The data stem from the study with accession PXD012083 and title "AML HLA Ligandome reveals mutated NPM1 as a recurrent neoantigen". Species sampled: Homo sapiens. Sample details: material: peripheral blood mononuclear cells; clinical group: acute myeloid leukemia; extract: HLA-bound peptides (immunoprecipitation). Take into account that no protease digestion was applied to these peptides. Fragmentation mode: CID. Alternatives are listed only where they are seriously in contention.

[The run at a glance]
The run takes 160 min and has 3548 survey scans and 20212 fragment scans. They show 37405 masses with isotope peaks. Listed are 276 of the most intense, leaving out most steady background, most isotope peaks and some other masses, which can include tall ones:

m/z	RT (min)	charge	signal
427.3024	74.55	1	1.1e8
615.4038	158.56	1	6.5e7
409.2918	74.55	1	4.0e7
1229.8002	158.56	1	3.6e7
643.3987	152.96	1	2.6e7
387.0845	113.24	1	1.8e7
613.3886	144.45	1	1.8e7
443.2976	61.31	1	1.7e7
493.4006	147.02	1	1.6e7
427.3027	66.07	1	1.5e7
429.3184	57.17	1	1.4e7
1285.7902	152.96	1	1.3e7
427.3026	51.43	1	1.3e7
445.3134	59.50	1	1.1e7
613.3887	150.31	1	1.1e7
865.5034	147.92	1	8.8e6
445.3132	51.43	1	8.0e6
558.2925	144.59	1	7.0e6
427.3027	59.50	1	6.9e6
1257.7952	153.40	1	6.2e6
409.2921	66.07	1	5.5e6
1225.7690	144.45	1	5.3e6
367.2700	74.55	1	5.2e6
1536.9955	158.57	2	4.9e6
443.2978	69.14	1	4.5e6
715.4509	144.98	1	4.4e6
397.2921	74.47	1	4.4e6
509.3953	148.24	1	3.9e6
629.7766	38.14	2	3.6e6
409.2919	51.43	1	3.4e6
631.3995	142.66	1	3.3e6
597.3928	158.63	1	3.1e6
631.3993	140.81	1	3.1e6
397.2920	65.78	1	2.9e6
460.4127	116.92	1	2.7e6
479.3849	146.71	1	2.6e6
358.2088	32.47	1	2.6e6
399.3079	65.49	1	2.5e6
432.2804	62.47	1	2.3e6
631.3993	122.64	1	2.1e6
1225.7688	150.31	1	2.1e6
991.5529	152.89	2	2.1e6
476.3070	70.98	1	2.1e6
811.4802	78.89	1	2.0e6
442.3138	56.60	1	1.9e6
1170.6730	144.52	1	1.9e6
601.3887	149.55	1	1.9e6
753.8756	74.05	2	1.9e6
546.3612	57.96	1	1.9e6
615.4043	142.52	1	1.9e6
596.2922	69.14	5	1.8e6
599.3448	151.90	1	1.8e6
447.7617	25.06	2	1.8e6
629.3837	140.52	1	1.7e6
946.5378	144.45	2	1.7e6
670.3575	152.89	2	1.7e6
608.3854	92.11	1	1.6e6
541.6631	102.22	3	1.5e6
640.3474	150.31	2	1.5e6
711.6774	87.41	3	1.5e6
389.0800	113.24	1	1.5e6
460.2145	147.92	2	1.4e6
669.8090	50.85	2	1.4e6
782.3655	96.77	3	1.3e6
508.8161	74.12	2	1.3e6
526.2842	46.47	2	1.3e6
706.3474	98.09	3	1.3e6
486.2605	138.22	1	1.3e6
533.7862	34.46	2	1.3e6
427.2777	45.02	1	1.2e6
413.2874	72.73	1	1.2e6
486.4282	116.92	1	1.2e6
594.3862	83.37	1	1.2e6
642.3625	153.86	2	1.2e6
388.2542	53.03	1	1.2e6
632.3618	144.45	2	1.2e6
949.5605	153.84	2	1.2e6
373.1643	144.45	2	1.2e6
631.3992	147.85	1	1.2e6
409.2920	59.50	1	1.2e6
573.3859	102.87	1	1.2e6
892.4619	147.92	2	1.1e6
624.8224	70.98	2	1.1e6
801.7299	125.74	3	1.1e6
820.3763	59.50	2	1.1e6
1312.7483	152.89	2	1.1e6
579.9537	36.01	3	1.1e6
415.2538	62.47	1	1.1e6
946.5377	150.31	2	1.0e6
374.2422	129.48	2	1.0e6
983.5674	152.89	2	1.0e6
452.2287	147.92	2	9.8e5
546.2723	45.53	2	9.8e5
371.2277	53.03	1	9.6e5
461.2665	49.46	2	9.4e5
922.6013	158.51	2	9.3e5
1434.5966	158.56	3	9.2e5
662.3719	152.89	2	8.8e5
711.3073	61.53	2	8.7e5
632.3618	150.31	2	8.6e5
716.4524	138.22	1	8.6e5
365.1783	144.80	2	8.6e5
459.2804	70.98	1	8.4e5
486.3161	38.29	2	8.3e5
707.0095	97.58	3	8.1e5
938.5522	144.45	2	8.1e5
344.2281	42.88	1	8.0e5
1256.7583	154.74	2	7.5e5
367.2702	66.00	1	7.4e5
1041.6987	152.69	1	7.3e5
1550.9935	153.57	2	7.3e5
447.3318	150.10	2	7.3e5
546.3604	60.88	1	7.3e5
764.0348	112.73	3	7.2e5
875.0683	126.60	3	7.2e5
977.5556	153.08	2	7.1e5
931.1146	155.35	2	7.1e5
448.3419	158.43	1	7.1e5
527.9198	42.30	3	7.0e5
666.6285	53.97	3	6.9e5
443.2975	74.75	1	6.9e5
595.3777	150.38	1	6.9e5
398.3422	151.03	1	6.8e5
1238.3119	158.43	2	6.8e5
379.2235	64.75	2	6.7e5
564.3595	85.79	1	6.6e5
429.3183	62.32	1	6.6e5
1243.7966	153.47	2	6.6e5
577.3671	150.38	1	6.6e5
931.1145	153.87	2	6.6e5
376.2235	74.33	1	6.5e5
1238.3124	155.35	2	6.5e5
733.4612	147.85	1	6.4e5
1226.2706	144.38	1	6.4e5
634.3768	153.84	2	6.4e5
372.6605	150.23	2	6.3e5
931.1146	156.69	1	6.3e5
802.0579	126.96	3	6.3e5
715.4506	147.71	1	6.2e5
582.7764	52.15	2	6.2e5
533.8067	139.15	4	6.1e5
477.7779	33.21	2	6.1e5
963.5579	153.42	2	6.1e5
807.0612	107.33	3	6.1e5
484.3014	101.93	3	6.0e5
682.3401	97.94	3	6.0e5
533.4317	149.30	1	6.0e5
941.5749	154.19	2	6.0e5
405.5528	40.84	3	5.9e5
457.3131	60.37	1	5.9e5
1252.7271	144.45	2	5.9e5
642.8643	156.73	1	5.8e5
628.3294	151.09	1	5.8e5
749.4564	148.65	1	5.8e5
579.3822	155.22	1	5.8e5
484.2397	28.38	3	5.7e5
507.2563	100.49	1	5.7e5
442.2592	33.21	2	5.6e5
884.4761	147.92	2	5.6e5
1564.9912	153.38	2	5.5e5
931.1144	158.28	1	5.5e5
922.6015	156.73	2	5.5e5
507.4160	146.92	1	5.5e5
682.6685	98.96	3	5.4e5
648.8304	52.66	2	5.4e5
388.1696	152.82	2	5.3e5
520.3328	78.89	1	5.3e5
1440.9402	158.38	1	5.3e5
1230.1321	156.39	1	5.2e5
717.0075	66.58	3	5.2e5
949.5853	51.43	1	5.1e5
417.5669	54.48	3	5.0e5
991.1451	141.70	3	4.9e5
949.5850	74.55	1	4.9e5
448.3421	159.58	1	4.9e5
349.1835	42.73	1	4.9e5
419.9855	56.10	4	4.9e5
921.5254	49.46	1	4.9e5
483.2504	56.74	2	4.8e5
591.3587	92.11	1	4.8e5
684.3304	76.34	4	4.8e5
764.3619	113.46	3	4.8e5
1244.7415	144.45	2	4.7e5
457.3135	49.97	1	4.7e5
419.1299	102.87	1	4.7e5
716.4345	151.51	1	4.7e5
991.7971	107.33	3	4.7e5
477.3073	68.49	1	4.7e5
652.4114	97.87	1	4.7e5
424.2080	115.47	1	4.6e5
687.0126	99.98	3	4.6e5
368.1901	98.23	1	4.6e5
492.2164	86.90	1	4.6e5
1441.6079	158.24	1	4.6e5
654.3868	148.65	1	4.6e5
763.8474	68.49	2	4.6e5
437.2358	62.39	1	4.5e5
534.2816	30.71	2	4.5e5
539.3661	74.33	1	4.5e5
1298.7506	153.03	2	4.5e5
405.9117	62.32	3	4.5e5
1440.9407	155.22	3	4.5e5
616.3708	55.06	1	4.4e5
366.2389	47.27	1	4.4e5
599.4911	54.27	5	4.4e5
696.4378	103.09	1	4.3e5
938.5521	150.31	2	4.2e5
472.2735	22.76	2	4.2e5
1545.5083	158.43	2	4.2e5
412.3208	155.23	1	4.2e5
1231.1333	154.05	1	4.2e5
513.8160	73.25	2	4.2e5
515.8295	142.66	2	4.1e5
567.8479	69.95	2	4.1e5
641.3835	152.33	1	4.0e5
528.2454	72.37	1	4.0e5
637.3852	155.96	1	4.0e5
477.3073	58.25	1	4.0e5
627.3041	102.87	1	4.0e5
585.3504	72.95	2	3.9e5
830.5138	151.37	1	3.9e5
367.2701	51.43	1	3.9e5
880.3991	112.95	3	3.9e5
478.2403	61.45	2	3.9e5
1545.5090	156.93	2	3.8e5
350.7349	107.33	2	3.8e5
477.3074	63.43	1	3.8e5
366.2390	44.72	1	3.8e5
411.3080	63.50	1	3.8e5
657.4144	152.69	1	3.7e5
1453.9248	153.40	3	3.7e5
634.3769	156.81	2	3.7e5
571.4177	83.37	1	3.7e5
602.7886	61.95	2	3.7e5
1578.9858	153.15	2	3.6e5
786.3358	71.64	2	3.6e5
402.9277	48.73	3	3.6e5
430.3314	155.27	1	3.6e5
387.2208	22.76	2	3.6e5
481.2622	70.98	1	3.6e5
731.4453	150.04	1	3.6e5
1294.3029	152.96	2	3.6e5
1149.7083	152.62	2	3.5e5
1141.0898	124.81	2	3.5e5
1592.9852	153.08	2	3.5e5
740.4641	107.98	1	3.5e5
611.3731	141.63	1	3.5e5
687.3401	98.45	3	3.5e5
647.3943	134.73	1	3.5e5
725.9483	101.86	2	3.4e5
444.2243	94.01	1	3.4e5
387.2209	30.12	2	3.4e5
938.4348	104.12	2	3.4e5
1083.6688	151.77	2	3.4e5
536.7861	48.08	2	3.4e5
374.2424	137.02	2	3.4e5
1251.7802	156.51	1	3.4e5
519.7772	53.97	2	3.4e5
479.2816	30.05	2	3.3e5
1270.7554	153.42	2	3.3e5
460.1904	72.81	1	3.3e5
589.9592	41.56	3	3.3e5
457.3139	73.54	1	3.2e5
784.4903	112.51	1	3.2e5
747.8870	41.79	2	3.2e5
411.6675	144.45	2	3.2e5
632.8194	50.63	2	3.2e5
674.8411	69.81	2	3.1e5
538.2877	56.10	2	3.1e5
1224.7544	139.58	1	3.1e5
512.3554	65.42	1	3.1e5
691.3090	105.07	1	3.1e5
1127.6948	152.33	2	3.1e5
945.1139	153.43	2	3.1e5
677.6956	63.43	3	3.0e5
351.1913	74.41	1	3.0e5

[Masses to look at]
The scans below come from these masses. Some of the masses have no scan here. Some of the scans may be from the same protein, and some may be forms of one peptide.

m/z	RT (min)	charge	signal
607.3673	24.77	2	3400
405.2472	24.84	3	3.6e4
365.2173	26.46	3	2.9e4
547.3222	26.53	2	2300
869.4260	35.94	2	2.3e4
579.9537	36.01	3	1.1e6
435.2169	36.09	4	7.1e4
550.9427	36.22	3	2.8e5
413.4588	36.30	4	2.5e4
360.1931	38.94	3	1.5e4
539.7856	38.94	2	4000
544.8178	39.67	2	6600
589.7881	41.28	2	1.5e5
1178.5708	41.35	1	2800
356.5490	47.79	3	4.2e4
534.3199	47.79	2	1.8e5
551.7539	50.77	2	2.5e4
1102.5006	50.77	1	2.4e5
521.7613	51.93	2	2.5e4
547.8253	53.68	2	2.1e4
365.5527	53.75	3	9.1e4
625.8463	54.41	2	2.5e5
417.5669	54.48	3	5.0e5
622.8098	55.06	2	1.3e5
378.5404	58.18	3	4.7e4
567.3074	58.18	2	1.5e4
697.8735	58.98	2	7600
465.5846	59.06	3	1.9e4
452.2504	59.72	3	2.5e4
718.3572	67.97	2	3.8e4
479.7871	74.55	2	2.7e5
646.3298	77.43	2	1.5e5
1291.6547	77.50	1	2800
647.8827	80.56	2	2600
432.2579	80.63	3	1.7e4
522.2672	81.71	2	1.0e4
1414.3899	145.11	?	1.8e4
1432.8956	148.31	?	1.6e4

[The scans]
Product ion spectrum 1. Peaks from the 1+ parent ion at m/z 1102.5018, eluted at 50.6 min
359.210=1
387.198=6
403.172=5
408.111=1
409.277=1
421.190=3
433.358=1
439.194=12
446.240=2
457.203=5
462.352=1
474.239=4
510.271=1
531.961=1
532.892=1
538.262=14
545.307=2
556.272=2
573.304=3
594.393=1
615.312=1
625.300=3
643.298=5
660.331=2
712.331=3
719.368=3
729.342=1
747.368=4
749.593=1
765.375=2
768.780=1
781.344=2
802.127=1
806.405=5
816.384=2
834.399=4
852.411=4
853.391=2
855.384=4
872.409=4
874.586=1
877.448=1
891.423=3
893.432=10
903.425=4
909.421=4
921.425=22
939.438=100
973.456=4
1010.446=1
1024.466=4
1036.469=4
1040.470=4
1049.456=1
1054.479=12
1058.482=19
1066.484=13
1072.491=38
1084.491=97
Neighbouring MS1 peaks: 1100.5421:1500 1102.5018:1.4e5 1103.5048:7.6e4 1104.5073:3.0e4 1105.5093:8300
Possible identities:
  (ac)-STRSVSSSSY (confidence 99%)
From: Vimentin (VIM, P08670)
Marked peaks: 359.210 a3 | 387.198 b3 | 474.239 b4 | 545.307 a5 | 556.272 b5-NH3 | 573.304 b5 | 643.298 b6-NH3 | 660.331 b6 | 719.368 a7 | 729.342 b7-H2O | 747.368 b7 | 806.405 a8 | 816.384 b8-H2O | 834.399 b8 | 855.384 y8-NH3 | 872.409 y8 | 893.432 a9 | 903.425 b9-H2O | 921.425 b9 | 973.456 y9 | 1084.491 precursor-H2O

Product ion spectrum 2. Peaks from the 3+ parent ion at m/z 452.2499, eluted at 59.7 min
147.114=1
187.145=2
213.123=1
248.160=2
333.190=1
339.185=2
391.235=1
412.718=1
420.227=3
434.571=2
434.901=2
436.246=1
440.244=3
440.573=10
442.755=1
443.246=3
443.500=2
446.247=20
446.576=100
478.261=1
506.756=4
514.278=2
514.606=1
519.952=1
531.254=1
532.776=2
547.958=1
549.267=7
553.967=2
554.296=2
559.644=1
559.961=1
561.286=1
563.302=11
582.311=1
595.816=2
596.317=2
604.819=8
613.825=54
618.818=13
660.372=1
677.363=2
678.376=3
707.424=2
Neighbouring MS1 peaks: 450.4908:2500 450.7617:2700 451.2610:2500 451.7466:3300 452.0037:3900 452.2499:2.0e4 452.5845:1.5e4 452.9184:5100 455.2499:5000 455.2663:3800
Possible identities:
  KTLSTFKESWK (confidence 99%)
From: Transmembrane protein 35B (TMEM35B, Q8NCS4)
Marked peaks: 147.114 y1 | 213.123 b2-NH3 | 333.190 y2 | 339.185 y5 2+ | 412.718 y6 2+ | 420.227 y3 | 446.247 precursor-H2O 3+ | 446.576 precursor-NH3 3+ | 506.756 y8 2+ | 531.254 y4-H2O | 549.267 y4 | 554.296 y9-H2O 2+ | 563.302 y9 2+ | 595.816 b10-H2O 2+ | 596.317 b10-H2O 2+ isotope | 604.819 b10 2+ | 613.825 y10 2+ | 660.372 b6-H2O | 677.363 y5 | 678.376 b6

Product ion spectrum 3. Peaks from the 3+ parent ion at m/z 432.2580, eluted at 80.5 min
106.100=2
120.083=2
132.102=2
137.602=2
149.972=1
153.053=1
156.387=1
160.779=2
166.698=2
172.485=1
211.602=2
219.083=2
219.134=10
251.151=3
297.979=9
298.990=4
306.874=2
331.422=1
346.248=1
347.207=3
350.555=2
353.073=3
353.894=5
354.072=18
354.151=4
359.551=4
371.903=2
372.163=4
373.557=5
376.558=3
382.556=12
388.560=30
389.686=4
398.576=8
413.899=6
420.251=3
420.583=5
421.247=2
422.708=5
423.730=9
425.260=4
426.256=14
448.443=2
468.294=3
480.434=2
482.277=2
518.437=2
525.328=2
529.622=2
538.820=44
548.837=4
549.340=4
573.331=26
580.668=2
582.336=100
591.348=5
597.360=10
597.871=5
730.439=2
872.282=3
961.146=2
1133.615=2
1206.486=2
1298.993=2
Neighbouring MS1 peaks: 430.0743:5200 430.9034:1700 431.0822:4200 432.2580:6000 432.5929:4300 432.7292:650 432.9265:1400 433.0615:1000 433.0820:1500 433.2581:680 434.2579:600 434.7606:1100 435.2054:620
Possible identities:
  TPRLPQRNLSL (confidence 99%)
From: WAS/WASL-interacting protein family member 1 (WIPF1, O43516)
Marked peaks: 132.102 y1 | 219.134 y2 | 347.207 b6 2+ | 398.576 y10 3+ | 425.260 b7 2+ | 426.256 precursor-H2O 3+ | 468.294 b4 | 482.277 b8 2+ | 538.820 b9 2+ | 548.837 y9 2+ | 549.340 y9 2+ isotope | 573.331 b10-H2O 2+ | 582.336 b10 2+ | 597.360 y10 2+

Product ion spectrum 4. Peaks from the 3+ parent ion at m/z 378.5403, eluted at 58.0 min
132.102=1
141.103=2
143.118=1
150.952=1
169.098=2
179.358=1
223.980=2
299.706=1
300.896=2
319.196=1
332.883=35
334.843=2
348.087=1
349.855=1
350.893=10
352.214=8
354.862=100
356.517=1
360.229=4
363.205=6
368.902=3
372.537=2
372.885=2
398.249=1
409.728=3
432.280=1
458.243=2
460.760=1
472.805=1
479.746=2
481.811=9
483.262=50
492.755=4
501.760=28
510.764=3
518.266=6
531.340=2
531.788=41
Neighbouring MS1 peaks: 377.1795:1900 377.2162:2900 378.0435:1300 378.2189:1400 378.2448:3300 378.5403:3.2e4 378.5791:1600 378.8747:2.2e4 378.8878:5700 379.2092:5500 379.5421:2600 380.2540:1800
Possible identities:
  APFDRRATSL (confidence 99%)
From: DNA damage-binding protein 2 (DDB2, Q92466)
Marked peaks: 132.102 y1 | 141.103 a2 | 169.098 b2 | 352.214 y6 2+ | 354.862 y9 3+ | 372.537 precursor-H2O 3+ | 409.728 y7 2+ | 458.243 b8 2+ | 483.262 y8 2+ | 492.755 b9-H2O 2+ | 501.760 b9 2+ | 531.788 y9 2+

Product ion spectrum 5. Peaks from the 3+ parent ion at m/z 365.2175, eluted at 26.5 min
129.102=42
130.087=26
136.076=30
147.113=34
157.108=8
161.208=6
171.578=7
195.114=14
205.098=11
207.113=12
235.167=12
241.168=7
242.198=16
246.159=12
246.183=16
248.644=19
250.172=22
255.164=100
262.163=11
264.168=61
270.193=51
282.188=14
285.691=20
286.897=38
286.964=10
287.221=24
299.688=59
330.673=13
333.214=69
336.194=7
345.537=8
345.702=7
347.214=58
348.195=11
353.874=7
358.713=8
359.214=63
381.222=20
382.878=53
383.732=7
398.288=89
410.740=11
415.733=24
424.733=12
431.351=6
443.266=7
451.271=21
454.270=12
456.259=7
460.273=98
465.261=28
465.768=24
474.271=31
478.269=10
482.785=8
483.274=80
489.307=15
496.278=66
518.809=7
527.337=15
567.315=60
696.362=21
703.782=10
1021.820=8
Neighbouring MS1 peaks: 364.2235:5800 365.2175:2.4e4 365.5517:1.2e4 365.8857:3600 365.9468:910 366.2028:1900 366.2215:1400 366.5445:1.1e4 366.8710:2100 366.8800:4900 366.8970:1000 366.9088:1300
Possible identities:
  RLKEAYSVK (confidence 99%)
From: Pre-mRNA-processing-splicing factor 8 (PRPF8, Q6P2Q9)
Marked peaks: 129.102 y1-H2O | 130.087 y1-NH3 | 136.076 immonium Y | 147.113 y1 | 242.198 a2 | 246.183 y2 | 248.644 y4 2+ | 255.164 b4-H2O 2+ | 264.168 b4 2+ | 270.193 b2 | 299.688 b5 2+ | 333.214 y3 | 359.214 precursor-H2O 3+ | 381.222 b6 2+ | 398.288 b3 | 415.733 b7-H2O 2+ | 424.733 b7 2+ | 460.273 y8-H2O 2+ | 465.261 b8-H2O 2+ | 474.271 b8 2+ | 478.269 y4-H2O | 496.278 y4 | 527.337 b4 | 567.315 y5 | 696.362 y6

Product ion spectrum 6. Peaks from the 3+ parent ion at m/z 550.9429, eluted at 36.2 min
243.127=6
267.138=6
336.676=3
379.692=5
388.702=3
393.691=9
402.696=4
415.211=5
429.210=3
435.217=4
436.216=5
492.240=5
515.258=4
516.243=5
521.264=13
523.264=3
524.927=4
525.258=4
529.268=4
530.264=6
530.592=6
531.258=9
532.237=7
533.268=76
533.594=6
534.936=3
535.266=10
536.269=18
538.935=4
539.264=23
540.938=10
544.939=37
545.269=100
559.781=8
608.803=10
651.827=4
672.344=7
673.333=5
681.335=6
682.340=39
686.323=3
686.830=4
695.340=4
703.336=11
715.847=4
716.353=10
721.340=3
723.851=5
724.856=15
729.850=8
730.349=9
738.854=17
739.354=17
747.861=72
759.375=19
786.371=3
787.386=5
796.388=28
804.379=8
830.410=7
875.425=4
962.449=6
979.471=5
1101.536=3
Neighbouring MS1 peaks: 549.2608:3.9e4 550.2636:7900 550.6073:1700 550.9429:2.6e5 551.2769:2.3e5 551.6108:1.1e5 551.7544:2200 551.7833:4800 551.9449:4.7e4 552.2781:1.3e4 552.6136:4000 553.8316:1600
Possible identities:
  RMFGGPGTASRPSSSR (confidence 99%)
From: Vimentin (VIM, P08670)
Marked peaks: 267.138 y5 2+ | 336.676 y6-NH3 2+ | 388.702 y7 2+ | 393.691 b8-H2O 2+ | 402.696 b8 2+ | 429.210 b9-H2O 2+ | 435.217 b3 | 436.216 y4 | 492.240 b4 | 515.258 y5-H2O | 516.243 y5-NH3 | 532.237 b5-NH3 | 533.268 y5 | 544.939 precursor-H2O 3+ | 545.269 precursor-NH3 3+ | 559.781 b11 2+ | 608.803 y13 2+ | 651.827 b13 2+ | 672.344 y6-NH3 | 673.333 y14-H2O 2+ | 682.340 y14 2+ | 686.830 b14-NH3 2+ | 695.340 b14 2+ | 703.336 b7 | 729.850 b15-H2O 2+ | 730.349 b15-H2O 2+ isotope | 738.854 b15 2+ | 739.354 y15-NH3 2+ | 747.861 y15 2+ | 759.375 y7-NH3 | 786.371 b8-H2O | 804.379 b8 | 830.410 y8-NH3 | 875.425 b9 | 962.449 b10 | 1101.536 b11-NH3

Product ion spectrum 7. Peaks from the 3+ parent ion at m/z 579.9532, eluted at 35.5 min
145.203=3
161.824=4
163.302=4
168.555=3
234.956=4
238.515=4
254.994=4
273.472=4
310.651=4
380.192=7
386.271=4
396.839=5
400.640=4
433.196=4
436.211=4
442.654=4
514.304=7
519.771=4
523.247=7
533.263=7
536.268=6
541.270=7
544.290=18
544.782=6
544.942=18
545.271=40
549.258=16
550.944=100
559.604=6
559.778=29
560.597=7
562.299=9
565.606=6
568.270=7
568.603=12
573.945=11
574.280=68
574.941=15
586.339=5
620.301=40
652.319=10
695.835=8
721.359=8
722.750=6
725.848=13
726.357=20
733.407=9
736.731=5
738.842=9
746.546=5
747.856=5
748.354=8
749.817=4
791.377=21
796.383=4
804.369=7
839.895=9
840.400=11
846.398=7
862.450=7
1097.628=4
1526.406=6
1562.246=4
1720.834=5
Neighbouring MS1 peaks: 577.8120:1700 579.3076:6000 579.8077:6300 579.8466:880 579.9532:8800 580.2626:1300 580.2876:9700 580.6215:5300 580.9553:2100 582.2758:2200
Against scan 6, the neutral mass is about 87.03 Da heavier. Recurring here: that scan's b8, b11 2+ and b15 2+. Moved by the same mass, divided by the ion's charge: that scan's y4 to 523.247 (y5 here), y5 to 620.301 (y6 here), y5 2+ to 310.651 (y6 2+ here), y13 2+ to 652.319 (y14 2+ here), y14 2+ to 725.848 (y15 2+ here).
Possible identities:
  RMFGGPGTASRPSSSRS (confidence 99%)
From: Vimentin (VIM, P08670)
Marked peaks: 310.651 y6 2+ | 380.192 y7-NH3 2+ | 436.211 y4 | 523.247 y5 | 549.258 b5 | 559.778 b11 2+ | 573.945 precursor-H2O 3+ | 574.280 precursor-NH3 3+ | 620.301 y6 | 652.319 y14 2+ | 725.848 y15 2+ | 726.357 y15 2+ isotope | 738.842 b15 2+ | 791.377 y16 2+ | 804.369 b8 | 846.398 y8-NH3

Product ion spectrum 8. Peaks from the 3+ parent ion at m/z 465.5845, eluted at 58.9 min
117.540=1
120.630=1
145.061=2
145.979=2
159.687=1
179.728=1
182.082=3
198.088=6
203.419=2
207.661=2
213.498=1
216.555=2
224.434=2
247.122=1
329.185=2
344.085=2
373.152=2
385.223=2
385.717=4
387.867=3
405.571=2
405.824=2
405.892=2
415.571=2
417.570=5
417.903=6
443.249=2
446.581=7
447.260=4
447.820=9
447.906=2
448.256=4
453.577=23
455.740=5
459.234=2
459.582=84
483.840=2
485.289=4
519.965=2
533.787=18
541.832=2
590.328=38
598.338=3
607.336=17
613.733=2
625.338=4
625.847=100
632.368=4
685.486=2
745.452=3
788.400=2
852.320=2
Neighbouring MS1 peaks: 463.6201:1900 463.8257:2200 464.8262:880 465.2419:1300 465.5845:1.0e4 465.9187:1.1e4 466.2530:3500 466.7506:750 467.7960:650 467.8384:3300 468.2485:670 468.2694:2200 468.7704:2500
Possible identities:
  GSALRPSTSRSLY (confidence 99%)
From: Vimentin (VIM, P08670)
Marked peaks: 145.061 b2 | 182.082 y1 | 198.088 b3-H2O | 329.185 b4 | 385.717 b8 2+ | 417.570 y11 3+ | 417.903 y11 3+ isotope | 446.581 y12 3+ | 455.740 y8 2+ | 459.582 precursor-H2O 3+ | 485.289 b5 | 533.787 y9 2+ | 590.328 y10 2+ | 598.338 b12-H2O 2+ | 607.336 b12 2+ | 625.338 y5 | 625.847 y11 2+

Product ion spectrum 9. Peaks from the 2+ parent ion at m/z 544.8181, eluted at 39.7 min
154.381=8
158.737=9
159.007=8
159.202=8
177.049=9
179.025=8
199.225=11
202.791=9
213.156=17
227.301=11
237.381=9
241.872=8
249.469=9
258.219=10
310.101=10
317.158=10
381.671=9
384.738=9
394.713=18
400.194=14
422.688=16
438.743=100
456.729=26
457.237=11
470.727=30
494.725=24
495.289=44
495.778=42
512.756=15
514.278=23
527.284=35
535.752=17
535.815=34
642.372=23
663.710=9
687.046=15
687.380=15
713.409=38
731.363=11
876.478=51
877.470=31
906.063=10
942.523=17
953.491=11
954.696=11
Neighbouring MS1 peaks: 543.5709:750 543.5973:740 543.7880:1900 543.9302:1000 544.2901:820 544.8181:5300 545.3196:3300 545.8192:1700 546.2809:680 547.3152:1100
Possible identities:
  VLYAKVHMK (confidence 99%)
From: Activating signal cointegrator 1 complex subunit 1 (ASCC1, Q8N9N2)
Marked peaks: 213.156 b2 | 438.743 y7 2+ | 495.289 y8 2+ | 514.278 y4 | 535.815 precursor-H2O 2+ | 642.372 y5 | 713.409 y6 | 876.478 y7 | 942.523 b8

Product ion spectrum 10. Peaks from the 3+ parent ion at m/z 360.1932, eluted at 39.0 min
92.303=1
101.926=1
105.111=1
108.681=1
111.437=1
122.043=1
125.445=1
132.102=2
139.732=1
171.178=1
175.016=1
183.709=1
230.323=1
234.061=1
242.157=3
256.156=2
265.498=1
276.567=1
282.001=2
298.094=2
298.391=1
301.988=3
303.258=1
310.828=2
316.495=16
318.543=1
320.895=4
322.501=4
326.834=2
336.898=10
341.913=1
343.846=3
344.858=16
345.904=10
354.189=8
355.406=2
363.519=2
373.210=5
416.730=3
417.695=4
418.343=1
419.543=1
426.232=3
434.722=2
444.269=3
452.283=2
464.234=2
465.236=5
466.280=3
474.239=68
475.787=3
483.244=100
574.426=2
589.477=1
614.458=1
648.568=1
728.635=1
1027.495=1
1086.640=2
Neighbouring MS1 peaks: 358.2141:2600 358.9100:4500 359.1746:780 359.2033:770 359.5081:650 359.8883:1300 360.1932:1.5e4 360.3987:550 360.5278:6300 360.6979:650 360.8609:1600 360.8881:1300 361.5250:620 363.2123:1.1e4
Possible identities:
  LPRGSPHSDL (confidence 99%)
From: Nuclear receptor corepressor 1 (NCOR1, O75376)
Marked peaks: 132.102 y1 | 256.156 b5 2+ | 322.501 y9 3+ | 354.189 precursor-H2O 3+ | 373.210 b7 2+ | 416.730 b8 2+ | 434.722 y8 2+ | 465.236 b9-H2O 2+ | 474.239 b9 2+ | 483.244 y9 2+

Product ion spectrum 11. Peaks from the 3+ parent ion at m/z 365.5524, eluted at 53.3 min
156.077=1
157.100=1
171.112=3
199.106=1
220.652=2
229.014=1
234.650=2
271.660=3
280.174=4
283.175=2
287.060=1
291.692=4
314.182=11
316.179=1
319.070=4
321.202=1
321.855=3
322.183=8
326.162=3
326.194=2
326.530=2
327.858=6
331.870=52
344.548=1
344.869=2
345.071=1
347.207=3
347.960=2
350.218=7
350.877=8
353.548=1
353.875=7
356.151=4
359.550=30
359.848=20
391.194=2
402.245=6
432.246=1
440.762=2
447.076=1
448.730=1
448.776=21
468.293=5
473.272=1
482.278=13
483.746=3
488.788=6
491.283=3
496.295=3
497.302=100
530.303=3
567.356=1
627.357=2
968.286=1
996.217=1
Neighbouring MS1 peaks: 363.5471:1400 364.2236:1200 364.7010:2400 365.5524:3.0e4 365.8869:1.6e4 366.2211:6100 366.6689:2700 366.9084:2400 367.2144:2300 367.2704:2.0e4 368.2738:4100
Against scan 3, the neutral mass is about 200.12 Da lighter. The peaks in common include that scan's b4, b6 2+ and b8 2+. Shifted by that mass, divided by the ion's charge: scan 3's y9 2+ to 448.776 (y7 2+ here), y10 2+ to 497.302 (y8 2+ here), y10 3+ to 331.870 (y8 3+ here).
Possible identities:
  TPRLPQRNL (confidence 99%)
From: WAS/WASL-interacting protein family member 1 (WIPF1, O43516)
Marked peaks: 171.112 a2 | 199.106 b2 | 234.650 b4 2+ | 283.175 b5 2+ | 314.182 y5 2+ | 331.870 y8 3+ | 347.207 b6 2+ | 359.550 precursor-H2O 3+ | 402.245 y3 | 448.776 y7 2+ | 468.293 b4 | 473.272 b8-H2O 2+ | 482.278 b8 2+ | 488.788 y8-NH3 2+ | 497.302 y8 2+ | 530.303 y4 | 627.357 y5

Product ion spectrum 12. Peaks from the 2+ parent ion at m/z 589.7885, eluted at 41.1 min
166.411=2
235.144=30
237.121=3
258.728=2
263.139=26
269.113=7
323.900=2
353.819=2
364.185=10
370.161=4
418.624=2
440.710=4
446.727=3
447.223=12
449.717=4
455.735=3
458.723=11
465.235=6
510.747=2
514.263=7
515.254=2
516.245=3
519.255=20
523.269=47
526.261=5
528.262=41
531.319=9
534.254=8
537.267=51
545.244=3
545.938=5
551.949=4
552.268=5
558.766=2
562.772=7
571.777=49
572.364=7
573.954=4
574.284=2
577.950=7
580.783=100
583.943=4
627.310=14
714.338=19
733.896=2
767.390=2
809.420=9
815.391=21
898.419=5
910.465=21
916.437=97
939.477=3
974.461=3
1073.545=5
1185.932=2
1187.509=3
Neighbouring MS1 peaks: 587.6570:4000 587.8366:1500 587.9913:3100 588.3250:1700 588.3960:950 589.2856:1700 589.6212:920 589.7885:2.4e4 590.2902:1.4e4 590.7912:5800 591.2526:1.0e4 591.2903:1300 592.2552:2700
Possible identities:
  YVTTSTRTYS (confidence 99%)
From: Vimentin (VIM, P08670)
Marked peaks: 235.144 a2 | 263.139 b2 | 269.113 y2 | 364.185 b3 | 370.161 y3 | 446.727 b8-H2O 2+ | 447.223 b4-H2O | 449.717 y8-H2O 2+ | 455.735 b8 2+ | 458.723 y8 2+ | 465.235 b4 | 526.261 y4 | 528.262 b9-H2O 2+ | 534.254 b5-H2O | 537.267 b9 2+ | 552.268 b5 | 580.783 precursor-H2O 2+ | 627.310 y5 | 714.338 y6 | 809.420 b7 | 815.391 y7 | 898.419 y8-H2O | 910.465 b8 | 916.437 y8

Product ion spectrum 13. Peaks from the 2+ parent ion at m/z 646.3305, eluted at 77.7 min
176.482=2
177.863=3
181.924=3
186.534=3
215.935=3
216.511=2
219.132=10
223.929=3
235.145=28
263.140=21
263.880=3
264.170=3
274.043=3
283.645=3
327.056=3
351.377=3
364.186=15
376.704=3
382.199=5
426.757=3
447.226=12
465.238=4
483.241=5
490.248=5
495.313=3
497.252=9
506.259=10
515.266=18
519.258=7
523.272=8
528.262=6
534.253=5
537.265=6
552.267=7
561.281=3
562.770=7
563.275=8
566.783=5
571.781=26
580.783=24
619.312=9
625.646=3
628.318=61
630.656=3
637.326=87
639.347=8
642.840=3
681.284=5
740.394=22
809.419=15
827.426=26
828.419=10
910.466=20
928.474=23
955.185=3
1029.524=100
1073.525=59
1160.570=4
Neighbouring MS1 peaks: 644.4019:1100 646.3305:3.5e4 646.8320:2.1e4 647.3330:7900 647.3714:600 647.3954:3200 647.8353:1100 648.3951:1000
Against scan 12, the neutral mass is about 113.08 Da heavier. Recurring here: scan 12's b2, b3, b4, b5, b7, b8 and b9 2+. Shifted by that mass: that scan's y2 to 382.199 (y3 here), y3 to 483.241 (y4 here), y4 to 639.347 (y5 here), y5 to 740.394 (y6 here), y6 to 827.426 (y7 here).
Possible identities:
  YVTTSTRTYSL (confidence 99%)
From: Vimentin (VIM, P08670)
Marked peaks: 219.132 y2 | 235.145 a2 | 263.140 b2 | 364.186 b3 | 382.199 y3 | 447.226 b4-H2O | 465.238 b4 | 483.241 y4 | 506.259 y9-H2O 2+ | 515.266 y9 2+ | 528.262 b9-H2O 2+ | 534.253 b5-H2O | 537.265 b9 2+ | 552.267 b5 | 571.781 b10-H2O 2+ | 580.783 b10 2+ | 637.326 precursor-H2O 2+ | 639.347 y5 | 740.394 y6 | 809.419 b7 | 827.426 y7 | 910.466 b8 | 928.474 y8 | 1029.524 y9 | 1073.525 b9 | 1160.570 b10

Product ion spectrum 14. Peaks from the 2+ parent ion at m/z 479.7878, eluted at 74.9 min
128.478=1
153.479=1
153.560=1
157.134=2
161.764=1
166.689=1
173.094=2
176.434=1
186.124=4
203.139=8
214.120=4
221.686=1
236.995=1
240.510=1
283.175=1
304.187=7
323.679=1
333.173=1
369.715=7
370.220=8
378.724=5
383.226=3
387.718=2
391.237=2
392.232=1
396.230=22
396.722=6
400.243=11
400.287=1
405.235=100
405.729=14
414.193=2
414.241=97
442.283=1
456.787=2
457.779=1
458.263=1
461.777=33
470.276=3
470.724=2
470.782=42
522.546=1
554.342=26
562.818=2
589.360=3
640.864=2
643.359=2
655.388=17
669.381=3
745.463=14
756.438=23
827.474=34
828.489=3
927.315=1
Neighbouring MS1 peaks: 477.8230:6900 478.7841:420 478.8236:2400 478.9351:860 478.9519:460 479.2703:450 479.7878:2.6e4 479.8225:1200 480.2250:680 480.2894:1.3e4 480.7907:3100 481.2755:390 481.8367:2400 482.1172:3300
Possible identities:
  NVRIATTAL (confidence 99%)
From: Lysosomal-associated transmembrane protein 5 (LAPTM5, Q13571)
Marked peaks: 173.094 internal-AT | 186.124 a2 | 203.139 y2 | 214.120 b2 | 304.187 y3 | 369.715 b7-H2O 2+ | 370.220 b3 | 378.724 b7 2+ | 405.235 y4 | 405.729 b8-NH3 2+ | 414.241 b8 2+ | 458.263 y5-H2O | 470.782 precursor-H2O 2+ | 554.342 b5 | 589.360 y6 | 655.388 b6 | 745.463 y7 | 756.438 b7 | 827.474 b8

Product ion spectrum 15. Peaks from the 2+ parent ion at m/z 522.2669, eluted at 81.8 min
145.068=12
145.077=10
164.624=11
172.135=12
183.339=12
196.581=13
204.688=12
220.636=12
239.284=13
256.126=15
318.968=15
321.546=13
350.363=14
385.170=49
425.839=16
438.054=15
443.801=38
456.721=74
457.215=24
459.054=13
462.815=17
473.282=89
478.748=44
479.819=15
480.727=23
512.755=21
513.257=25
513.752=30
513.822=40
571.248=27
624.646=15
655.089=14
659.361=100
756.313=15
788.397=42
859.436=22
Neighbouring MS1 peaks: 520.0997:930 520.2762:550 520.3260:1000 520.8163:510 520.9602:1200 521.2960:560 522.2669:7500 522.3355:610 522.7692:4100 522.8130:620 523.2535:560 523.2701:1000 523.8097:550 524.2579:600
Possible identities:
  SPAEWGQRL (confidence 99%)
From: Protein GPR108 (GPR108, Q9NPR9)
Marked peaks: 256.126 b3 | 385.170 b4 | 456.721 b8 2+ | 473.282 y4 | 478.748 y8 2+ | 513.257 precursor-H2O 2+ | 513.752 precursor-NH3 2+ | 571.248 b5 | 659.361 y5 | 756.313 b7 | 788.397 y6 | 859.436 y7

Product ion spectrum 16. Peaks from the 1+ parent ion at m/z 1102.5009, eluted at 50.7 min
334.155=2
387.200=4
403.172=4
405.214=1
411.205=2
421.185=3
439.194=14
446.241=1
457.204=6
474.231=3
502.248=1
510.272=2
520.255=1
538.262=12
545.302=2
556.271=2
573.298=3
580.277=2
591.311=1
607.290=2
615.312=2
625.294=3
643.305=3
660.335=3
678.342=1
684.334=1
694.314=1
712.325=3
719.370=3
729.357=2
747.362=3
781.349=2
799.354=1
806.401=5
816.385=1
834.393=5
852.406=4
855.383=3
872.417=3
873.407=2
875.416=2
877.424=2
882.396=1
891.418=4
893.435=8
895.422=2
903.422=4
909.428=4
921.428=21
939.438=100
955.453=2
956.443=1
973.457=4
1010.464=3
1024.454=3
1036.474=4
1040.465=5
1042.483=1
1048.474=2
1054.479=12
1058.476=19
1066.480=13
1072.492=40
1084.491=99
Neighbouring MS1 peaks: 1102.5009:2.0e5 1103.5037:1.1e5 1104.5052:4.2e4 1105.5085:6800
Same precursor as scan 1 and at about the same time. Recurring here: that scan's b4, b5, b6, b7, b8, b9, y8 and y9.
Possible identities:
  (ac)-STRSVSSSSY (confidence 99%)
From: Vimentin (VIM, P08670)
Marked peaks: 387.200 b3 | 474.231 b4 | 545.302 a5 | 556.271 b5-NH3 | 573.298 b5 | 643.305 b6-NH3 | 660.335 b6 | 719.370 a7 | 729.357 b7-H2O | 747.362 b7 | 806.401 a8 | 816.385 b8-H2O | 834.393 b8 | 855.383 y8-NH3 | 872.417 y8 | 893.435 a9 | 903.422 b9-H2O | 921.428 b9 | 955.453 y9-H2O | 956.443 y9-NH3 | 973.457 y9 | 1084.491 precursor-H2O

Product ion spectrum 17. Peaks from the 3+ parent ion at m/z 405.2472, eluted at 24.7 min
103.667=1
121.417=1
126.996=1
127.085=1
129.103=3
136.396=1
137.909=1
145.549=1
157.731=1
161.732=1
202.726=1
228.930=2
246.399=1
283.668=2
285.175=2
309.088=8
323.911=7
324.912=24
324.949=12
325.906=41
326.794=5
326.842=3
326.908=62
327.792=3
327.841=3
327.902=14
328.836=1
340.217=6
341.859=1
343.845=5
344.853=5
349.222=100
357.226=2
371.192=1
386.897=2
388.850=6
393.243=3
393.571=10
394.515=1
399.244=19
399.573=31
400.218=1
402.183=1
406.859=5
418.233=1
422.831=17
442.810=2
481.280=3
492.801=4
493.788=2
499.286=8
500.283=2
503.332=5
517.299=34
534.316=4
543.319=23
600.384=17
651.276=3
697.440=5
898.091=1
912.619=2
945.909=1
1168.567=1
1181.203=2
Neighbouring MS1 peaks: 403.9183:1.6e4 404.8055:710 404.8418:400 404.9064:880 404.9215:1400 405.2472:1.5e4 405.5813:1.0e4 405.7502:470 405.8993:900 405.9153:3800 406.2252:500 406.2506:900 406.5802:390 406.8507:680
Possible identities:
  KTSTVPPSLRK (confidence 99%)
From: Cyclic AMP-dependent transcription factor ATF-6 beta (ATF6B, Q99941)
Marked peaks: 129.103 y1-H2O | 340.217 y6-H2O 2+ | 349.222 y6 2+ | 357.226 internal-SLR | 399.244 precursor-H2O 3+ | 399.573 precursor-NH3 3+ | 400.218 b4-H2O | 418.233 b4 | 492.801 y9 2+ | 499.286 b5-H2O | 503.332 y4 | 517.299 b5 | 534.316 b10 2+ | 543.319 y10 2+ | 600.384 y5 | 697.440 y6

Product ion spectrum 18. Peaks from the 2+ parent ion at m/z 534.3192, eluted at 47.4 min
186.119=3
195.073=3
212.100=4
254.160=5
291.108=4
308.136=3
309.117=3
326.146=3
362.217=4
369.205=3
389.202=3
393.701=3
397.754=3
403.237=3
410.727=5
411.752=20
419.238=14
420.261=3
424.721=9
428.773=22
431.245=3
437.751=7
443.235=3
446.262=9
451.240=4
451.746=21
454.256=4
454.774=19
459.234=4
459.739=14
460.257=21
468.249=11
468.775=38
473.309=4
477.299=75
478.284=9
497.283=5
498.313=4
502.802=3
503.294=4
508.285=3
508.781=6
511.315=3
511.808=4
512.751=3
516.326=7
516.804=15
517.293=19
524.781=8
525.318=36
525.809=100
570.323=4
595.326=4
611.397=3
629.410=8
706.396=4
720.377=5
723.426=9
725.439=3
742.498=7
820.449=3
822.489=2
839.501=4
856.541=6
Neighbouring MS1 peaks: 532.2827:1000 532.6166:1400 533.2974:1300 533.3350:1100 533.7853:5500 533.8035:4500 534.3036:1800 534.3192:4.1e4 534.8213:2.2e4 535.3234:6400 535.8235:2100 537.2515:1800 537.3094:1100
Possible identities:
  NPNLRKNVL (confidence 99%)
From: Transcription elongation factor A protein 1 (TCEA1, P23193)
Marked peaks: 195.073 b2-NH3 | 212.100 b2 | 308.136 b3-H2O | 309.117 b3-NH3 | 326.146 b3 | 362.217 b6 2+ | 410.727 b7-NH3 2+ | 419.238 b7 2+ | 420.261 y7-NH3 2+ | 428.773 y7 2+ | 460.257 b8-NH3 2+ | 468.775 b8 2+ | 473.309 y4 | 477.299 y8 2+ | 498.313 internal-RKNV | 525.318 precursor-H2O 2+ | 525.809 precursor-NH3 2+ | 595.326 b5 | 629.410 y5 | 706.396 b6-NH3 | 723.426 b6 | 742.498 y6 | 820.449 b7-NH3 | 839.501 y7-NH3 | 856.541 y7

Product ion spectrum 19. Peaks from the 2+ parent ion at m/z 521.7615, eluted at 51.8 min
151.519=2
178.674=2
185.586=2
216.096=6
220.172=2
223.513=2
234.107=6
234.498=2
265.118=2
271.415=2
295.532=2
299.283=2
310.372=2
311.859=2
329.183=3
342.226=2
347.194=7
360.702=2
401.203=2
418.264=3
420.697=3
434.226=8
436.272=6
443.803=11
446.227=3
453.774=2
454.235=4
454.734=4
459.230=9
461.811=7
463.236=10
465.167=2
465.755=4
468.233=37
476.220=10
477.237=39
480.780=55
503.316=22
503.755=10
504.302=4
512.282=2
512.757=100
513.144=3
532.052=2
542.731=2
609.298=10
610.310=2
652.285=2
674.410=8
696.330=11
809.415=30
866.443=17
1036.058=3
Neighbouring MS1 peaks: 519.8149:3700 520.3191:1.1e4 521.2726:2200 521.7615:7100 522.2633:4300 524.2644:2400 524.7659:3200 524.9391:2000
Possible identities:
  STRTYSLGSA (confidence 99%)
From: Vimentin (VIM, P08670)
Marked peaks: 216.096 y3-H2O | 234.107 y3 | 265.118 internal-TY | 329.183 y4-H2O | 347.194 y4 | 434.226 y5 | 446.227 b4 | 468.233 b9-H2O 2+ | 477.237 b9 2+ | 512.757 precursor-H2O 2+ | 609.298 b5 | 696.330 b6 | 809.415 b7 | 866.443 b8

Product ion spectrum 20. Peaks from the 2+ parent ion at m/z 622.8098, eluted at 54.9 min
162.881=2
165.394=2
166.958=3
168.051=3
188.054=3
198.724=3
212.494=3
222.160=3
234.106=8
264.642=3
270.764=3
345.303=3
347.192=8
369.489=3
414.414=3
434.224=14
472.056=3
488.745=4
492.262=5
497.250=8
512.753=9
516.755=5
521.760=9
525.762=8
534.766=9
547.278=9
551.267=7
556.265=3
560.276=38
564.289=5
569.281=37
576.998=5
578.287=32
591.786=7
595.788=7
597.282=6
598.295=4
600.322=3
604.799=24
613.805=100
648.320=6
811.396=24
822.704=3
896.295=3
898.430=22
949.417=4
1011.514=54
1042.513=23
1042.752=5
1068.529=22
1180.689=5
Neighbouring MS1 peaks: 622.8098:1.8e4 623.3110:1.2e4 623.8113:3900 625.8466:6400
Compared with scan 19, this peptide measures about 202.10 Da heavier. The peaks in common include scan 19's y3, y4 and y5. Shifted by that mass: that scan's b4 to 648.320 (b6 here), b5 to 811.396 (b7 here), b6 to 898.430 (b8 here), b7 to 1011.514 (b9 here), b8 to 1068.529 (b10 here).
Possible identities:
  TTSTRTYSLGSA (confidence 99%)
From: Vimentin (VIM, P08670)
Marked peaks: 234.106 y3 | 347.192 y4 | 434.224 y5 | 497.250 b9-H2O 2+ | 512.753 y10-H2O 2+ | 521.760 y10 2+ | 525.762 b10-H2O 2+ | 534.766 b10 2+ | 547.278 b5 | 569.281 b11-H2O 2+ | 578.287 b11 2+ | 597.282 y6 | 613.805 precursor-H2O 2+ | 648.320 b6 | 811.396 b7 | 898.430 b8 | 1011.514 b9 | 1042.513 y10 | 1068.529 b10

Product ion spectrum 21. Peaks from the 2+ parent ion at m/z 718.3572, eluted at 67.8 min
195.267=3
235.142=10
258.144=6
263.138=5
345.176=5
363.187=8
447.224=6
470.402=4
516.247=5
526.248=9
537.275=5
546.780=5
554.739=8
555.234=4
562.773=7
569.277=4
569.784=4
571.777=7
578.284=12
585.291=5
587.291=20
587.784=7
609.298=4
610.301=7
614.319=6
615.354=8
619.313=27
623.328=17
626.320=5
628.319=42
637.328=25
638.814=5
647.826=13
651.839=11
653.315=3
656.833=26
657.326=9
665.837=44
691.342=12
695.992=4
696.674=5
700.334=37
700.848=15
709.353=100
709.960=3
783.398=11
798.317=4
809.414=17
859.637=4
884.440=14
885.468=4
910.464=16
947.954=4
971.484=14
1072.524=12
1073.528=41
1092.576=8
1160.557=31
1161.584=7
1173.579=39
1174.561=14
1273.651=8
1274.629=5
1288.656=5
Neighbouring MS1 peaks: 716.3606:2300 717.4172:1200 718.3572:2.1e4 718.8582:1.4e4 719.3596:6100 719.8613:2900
Relative to scan 13, this peptide measures about 144.05 Da heavier. The peaks in common include that scan's b2, b7, b8, b9, b9 2+ and b10. Moved by the same mass: that scan's y2 to 363.187 (y4 here), y3 to 526.248 (y5 here), y5 to 783.398 (y7 here), y6 to 884.440 (y8 here), y7 to 971.484 (y9 here).
Possible identities:
  YVTTSTRTYSLGS (confidence 99%)
From: Vimentin (VIM, P08670)
Marked peaks: 235.142 a2 | 258.144 y3-H2O | 263.138 b2 | 345.176 y4-H2O | 363.187 y4 | 447.224 b4-H2O | 526.248 y5 | 537.275 b9 2+ | 571.777 b10-H2O 2+ | 578.284 y11-H2O 2+ | 587.291 y11 2+ | 609.298 y6-H2O | 628.319 b11-H2O 2+ | 637.328 b11 2+ | 653.315 b6 | 656.833 b12-H2O 2+ | 657.326 b12-NH3 2+ | 665.837 b12 2+ | 709.353 precursor-H2O 2+ | 783.398 y7 | 809.414 b7 | 884.440 y8 | 910.464 b8 | 971.484 y9 | 1072.524 y10 | 1073.528 b9 | 1160.557 b10 | 1173.579 y11 | 1273.651 b11

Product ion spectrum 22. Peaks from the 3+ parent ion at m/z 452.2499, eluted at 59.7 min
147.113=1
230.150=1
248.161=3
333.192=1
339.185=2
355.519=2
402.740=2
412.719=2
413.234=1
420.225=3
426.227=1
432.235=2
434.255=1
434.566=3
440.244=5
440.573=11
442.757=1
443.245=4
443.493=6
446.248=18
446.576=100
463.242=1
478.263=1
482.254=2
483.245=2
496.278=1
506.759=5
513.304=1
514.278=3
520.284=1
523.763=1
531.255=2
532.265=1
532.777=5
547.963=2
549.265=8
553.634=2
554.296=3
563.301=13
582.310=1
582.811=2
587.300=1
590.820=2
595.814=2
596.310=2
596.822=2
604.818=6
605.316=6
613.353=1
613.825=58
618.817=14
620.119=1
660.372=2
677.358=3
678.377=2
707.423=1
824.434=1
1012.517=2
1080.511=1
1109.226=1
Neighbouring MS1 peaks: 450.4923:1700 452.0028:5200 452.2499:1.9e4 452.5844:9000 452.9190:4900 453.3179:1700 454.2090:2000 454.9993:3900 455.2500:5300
Same precursor as scan 2 and at about the same time. The peaks in common include that scan's y3, y4, y5, y5 2+, y6 2+, y8 2+, y9 2+ and y10 2+.
Possible identities:
  KTLSTFKESWK (confidence 99%)
From: Transmembrane protein 35B (TMEM35B, Q8NCS4)
Marked peaks: 147.113 y1 | 230.150 b2 | 333.192 y2 | 339.185 y5 2+ | 412.719 y6 2+ | 420.225 y3 | 446.248 precursor-H2O 3+ | 446.576 precursor-NH3 3+ | 463.242 y7 2+ | 506.759 y8 2+ | 513.304 b5-H2O | 531.255 y4-H2O | 549.265 y4 | 554.296 y9-H2O 2+ | 563.301 y9 2+ | 595.814 b10-H2O 2+ | 596.310 b10-NH3 2+ | 604.818 b10 2+ | 605.316 y10-NH3 2+ | 613.825 y10 2+ | 660.372 b6-H2O | 677.358 y5 | 678.377 b6 | 824.434 y6 | 1012.517 y8

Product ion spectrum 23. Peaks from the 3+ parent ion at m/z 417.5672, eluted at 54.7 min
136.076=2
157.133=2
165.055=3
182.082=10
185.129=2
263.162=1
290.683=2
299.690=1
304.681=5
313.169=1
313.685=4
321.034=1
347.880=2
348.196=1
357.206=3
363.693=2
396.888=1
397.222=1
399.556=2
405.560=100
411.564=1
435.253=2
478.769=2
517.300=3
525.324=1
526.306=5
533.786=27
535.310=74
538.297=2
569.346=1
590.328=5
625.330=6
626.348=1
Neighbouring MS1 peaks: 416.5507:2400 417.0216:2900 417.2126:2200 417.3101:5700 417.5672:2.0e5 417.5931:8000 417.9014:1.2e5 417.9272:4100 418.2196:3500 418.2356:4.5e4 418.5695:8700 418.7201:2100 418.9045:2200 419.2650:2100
Relative to scan 8, this peptide measures about 144.05 Da lighter. Shared peaks include that scan's y1, y5, y9 2+ and y10 2+. Shifted by that mass, divided by the ion's charge: that scan's b4 to 185.129 (b2 here), b8 2+ to 313.685 (b6 2+ here), b12 2+ to 535.310 (b10 2+ here).
Possible identities:
  ALRPSTSRSLY (confidence 99%)
From: Vimentin (VIM, P08670)
Marked peaks: 136.076 immonium Y | 157.133 a2 | 182.082 y1 | 185.129 b2 | 263.162 b5 2+ | 304.681 b6-H2O 2+ | 313.169 y5 2+ | 313.685 b6 2+ | 348.196 b7-H2O 2+ | 357.206 b7 2+ | 363.693 y6 2+ | 411.564 precursor-H2O 3+ | 435.253 b8 2+ | 478.769 b9 2+ | 526.306 b10-H2O 2+ | 533.786 y9 2+ | 535.310 b10 2+ | 538.297 y4 | 590.328 y10 2+ | 625.330 y5

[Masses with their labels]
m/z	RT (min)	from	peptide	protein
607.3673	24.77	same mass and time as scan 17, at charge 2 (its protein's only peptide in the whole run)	KTSTVPPSLRK	ATF6B (rests on one peptide)
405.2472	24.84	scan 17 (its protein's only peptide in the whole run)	KTSTVPPSLRK	ATF6B (rests on one peptide)
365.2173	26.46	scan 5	RLKEAYSVK	PRPF8
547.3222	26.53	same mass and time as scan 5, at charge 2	RLKEAYSVK	PRPF8
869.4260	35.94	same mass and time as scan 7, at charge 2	RMFGGPGTASRPSSSRS	VIM
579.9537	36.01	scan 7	RMFGGPGTASRPSSSRS	VIM
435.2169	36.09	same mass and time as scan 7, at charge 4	RMFGGPGTASRPSSSRS	VIM
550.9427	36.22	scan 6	RMFGGPGTASRPSSSR	VIM
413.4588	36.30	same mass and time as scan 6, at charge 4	RMFGGPGTASRPSSSR	VIM
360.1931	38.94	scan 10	LPRGSPHSDL	NCOR1
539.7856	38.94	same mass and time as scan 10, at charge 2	LPRGSPHSDL	NCOR1
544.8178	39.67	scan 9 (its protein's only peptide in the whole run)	VLYAKVHMK	ASCC1 (rests on one peptide)
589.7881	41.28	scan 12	YVTTSTRTYS	VIM
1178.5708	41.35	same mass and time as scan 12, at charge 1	YVTTSTRTYS	VIM
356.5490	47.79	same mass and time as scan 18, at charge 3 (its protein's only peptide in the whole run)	NPNLRKNVL	TCEA1 (rests on one peptide)
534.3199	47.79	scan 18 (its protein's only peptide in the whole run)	NPNLRKNVL	TCEA1 (rests on one peptide)
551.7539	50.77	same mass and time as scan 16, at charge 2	(ac)-STRSVSSSSY	VIM
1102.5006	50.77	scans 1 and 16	(ac)-STRSVSSSSY	VIM
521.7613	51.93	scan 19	STRTYSLGSA	VIM
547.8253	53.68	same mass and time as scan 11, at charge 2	TPRLPQRNL	WIPF1
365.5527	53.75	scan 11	TPRLPQRNL	WIPF1
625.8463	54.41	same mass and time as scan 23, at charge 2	ALRPSTSRSLY	VIM
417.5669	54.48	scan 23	ALRPSTSRSLY	VIM
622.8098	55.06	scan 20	TTSTRTYSLGSA	VIM
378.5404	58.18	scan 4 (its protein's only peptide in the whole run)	APFDRRATSL	DDB2 (rests on one peptide)
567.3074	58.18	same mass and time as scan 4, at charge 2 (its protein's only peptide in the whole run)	APFDRRATSL	DDB2 (rests on one peptide)
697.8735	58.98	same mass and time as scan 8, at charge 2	GSALRPSTSRSLY	VIM
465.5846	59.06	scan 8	GSALRPSTSRSLY	VIM
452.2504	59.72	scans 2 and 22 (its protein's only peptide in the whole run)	KTLSTFKESWK	TMEM35B (rests on one peptide)
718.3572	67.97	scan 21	YVTTSTRTYSLGS	VIM
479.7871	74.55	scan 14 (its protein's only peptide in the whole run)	NVRIATTAL	LAPTM5 (rests on one peptide)
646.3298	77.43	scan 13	YVTTSTRTYSL	VIM
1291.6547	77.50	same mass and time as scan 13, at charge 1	YVTTSTRTYSL	VIM
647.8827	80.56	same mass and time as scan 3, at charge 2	TPRLPQRNLSL	WIPF1
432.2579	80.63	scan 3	TPRLPQRNLSL	WIPF1
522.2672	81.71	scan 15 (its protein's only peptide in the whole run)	SPAEWGQRL	GPR108 (rests on one peptide)
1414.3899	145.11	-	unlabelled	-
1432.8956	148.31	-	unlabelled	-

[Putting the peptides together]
- Scans 1, 6, 7, 8, 12, 13, 16, 19, 20, 21 and 23: 10 peptides of Vimentin (VIM, P08670). These scans cover residues 2-11 and 13-53 of its 466 residues.
- Scans 3 and 11: 2 peptides of WAS/WASL-interacting protein family member 1 (WIPF1, O43516). These scans cover residues 331-341 of its 503 residues.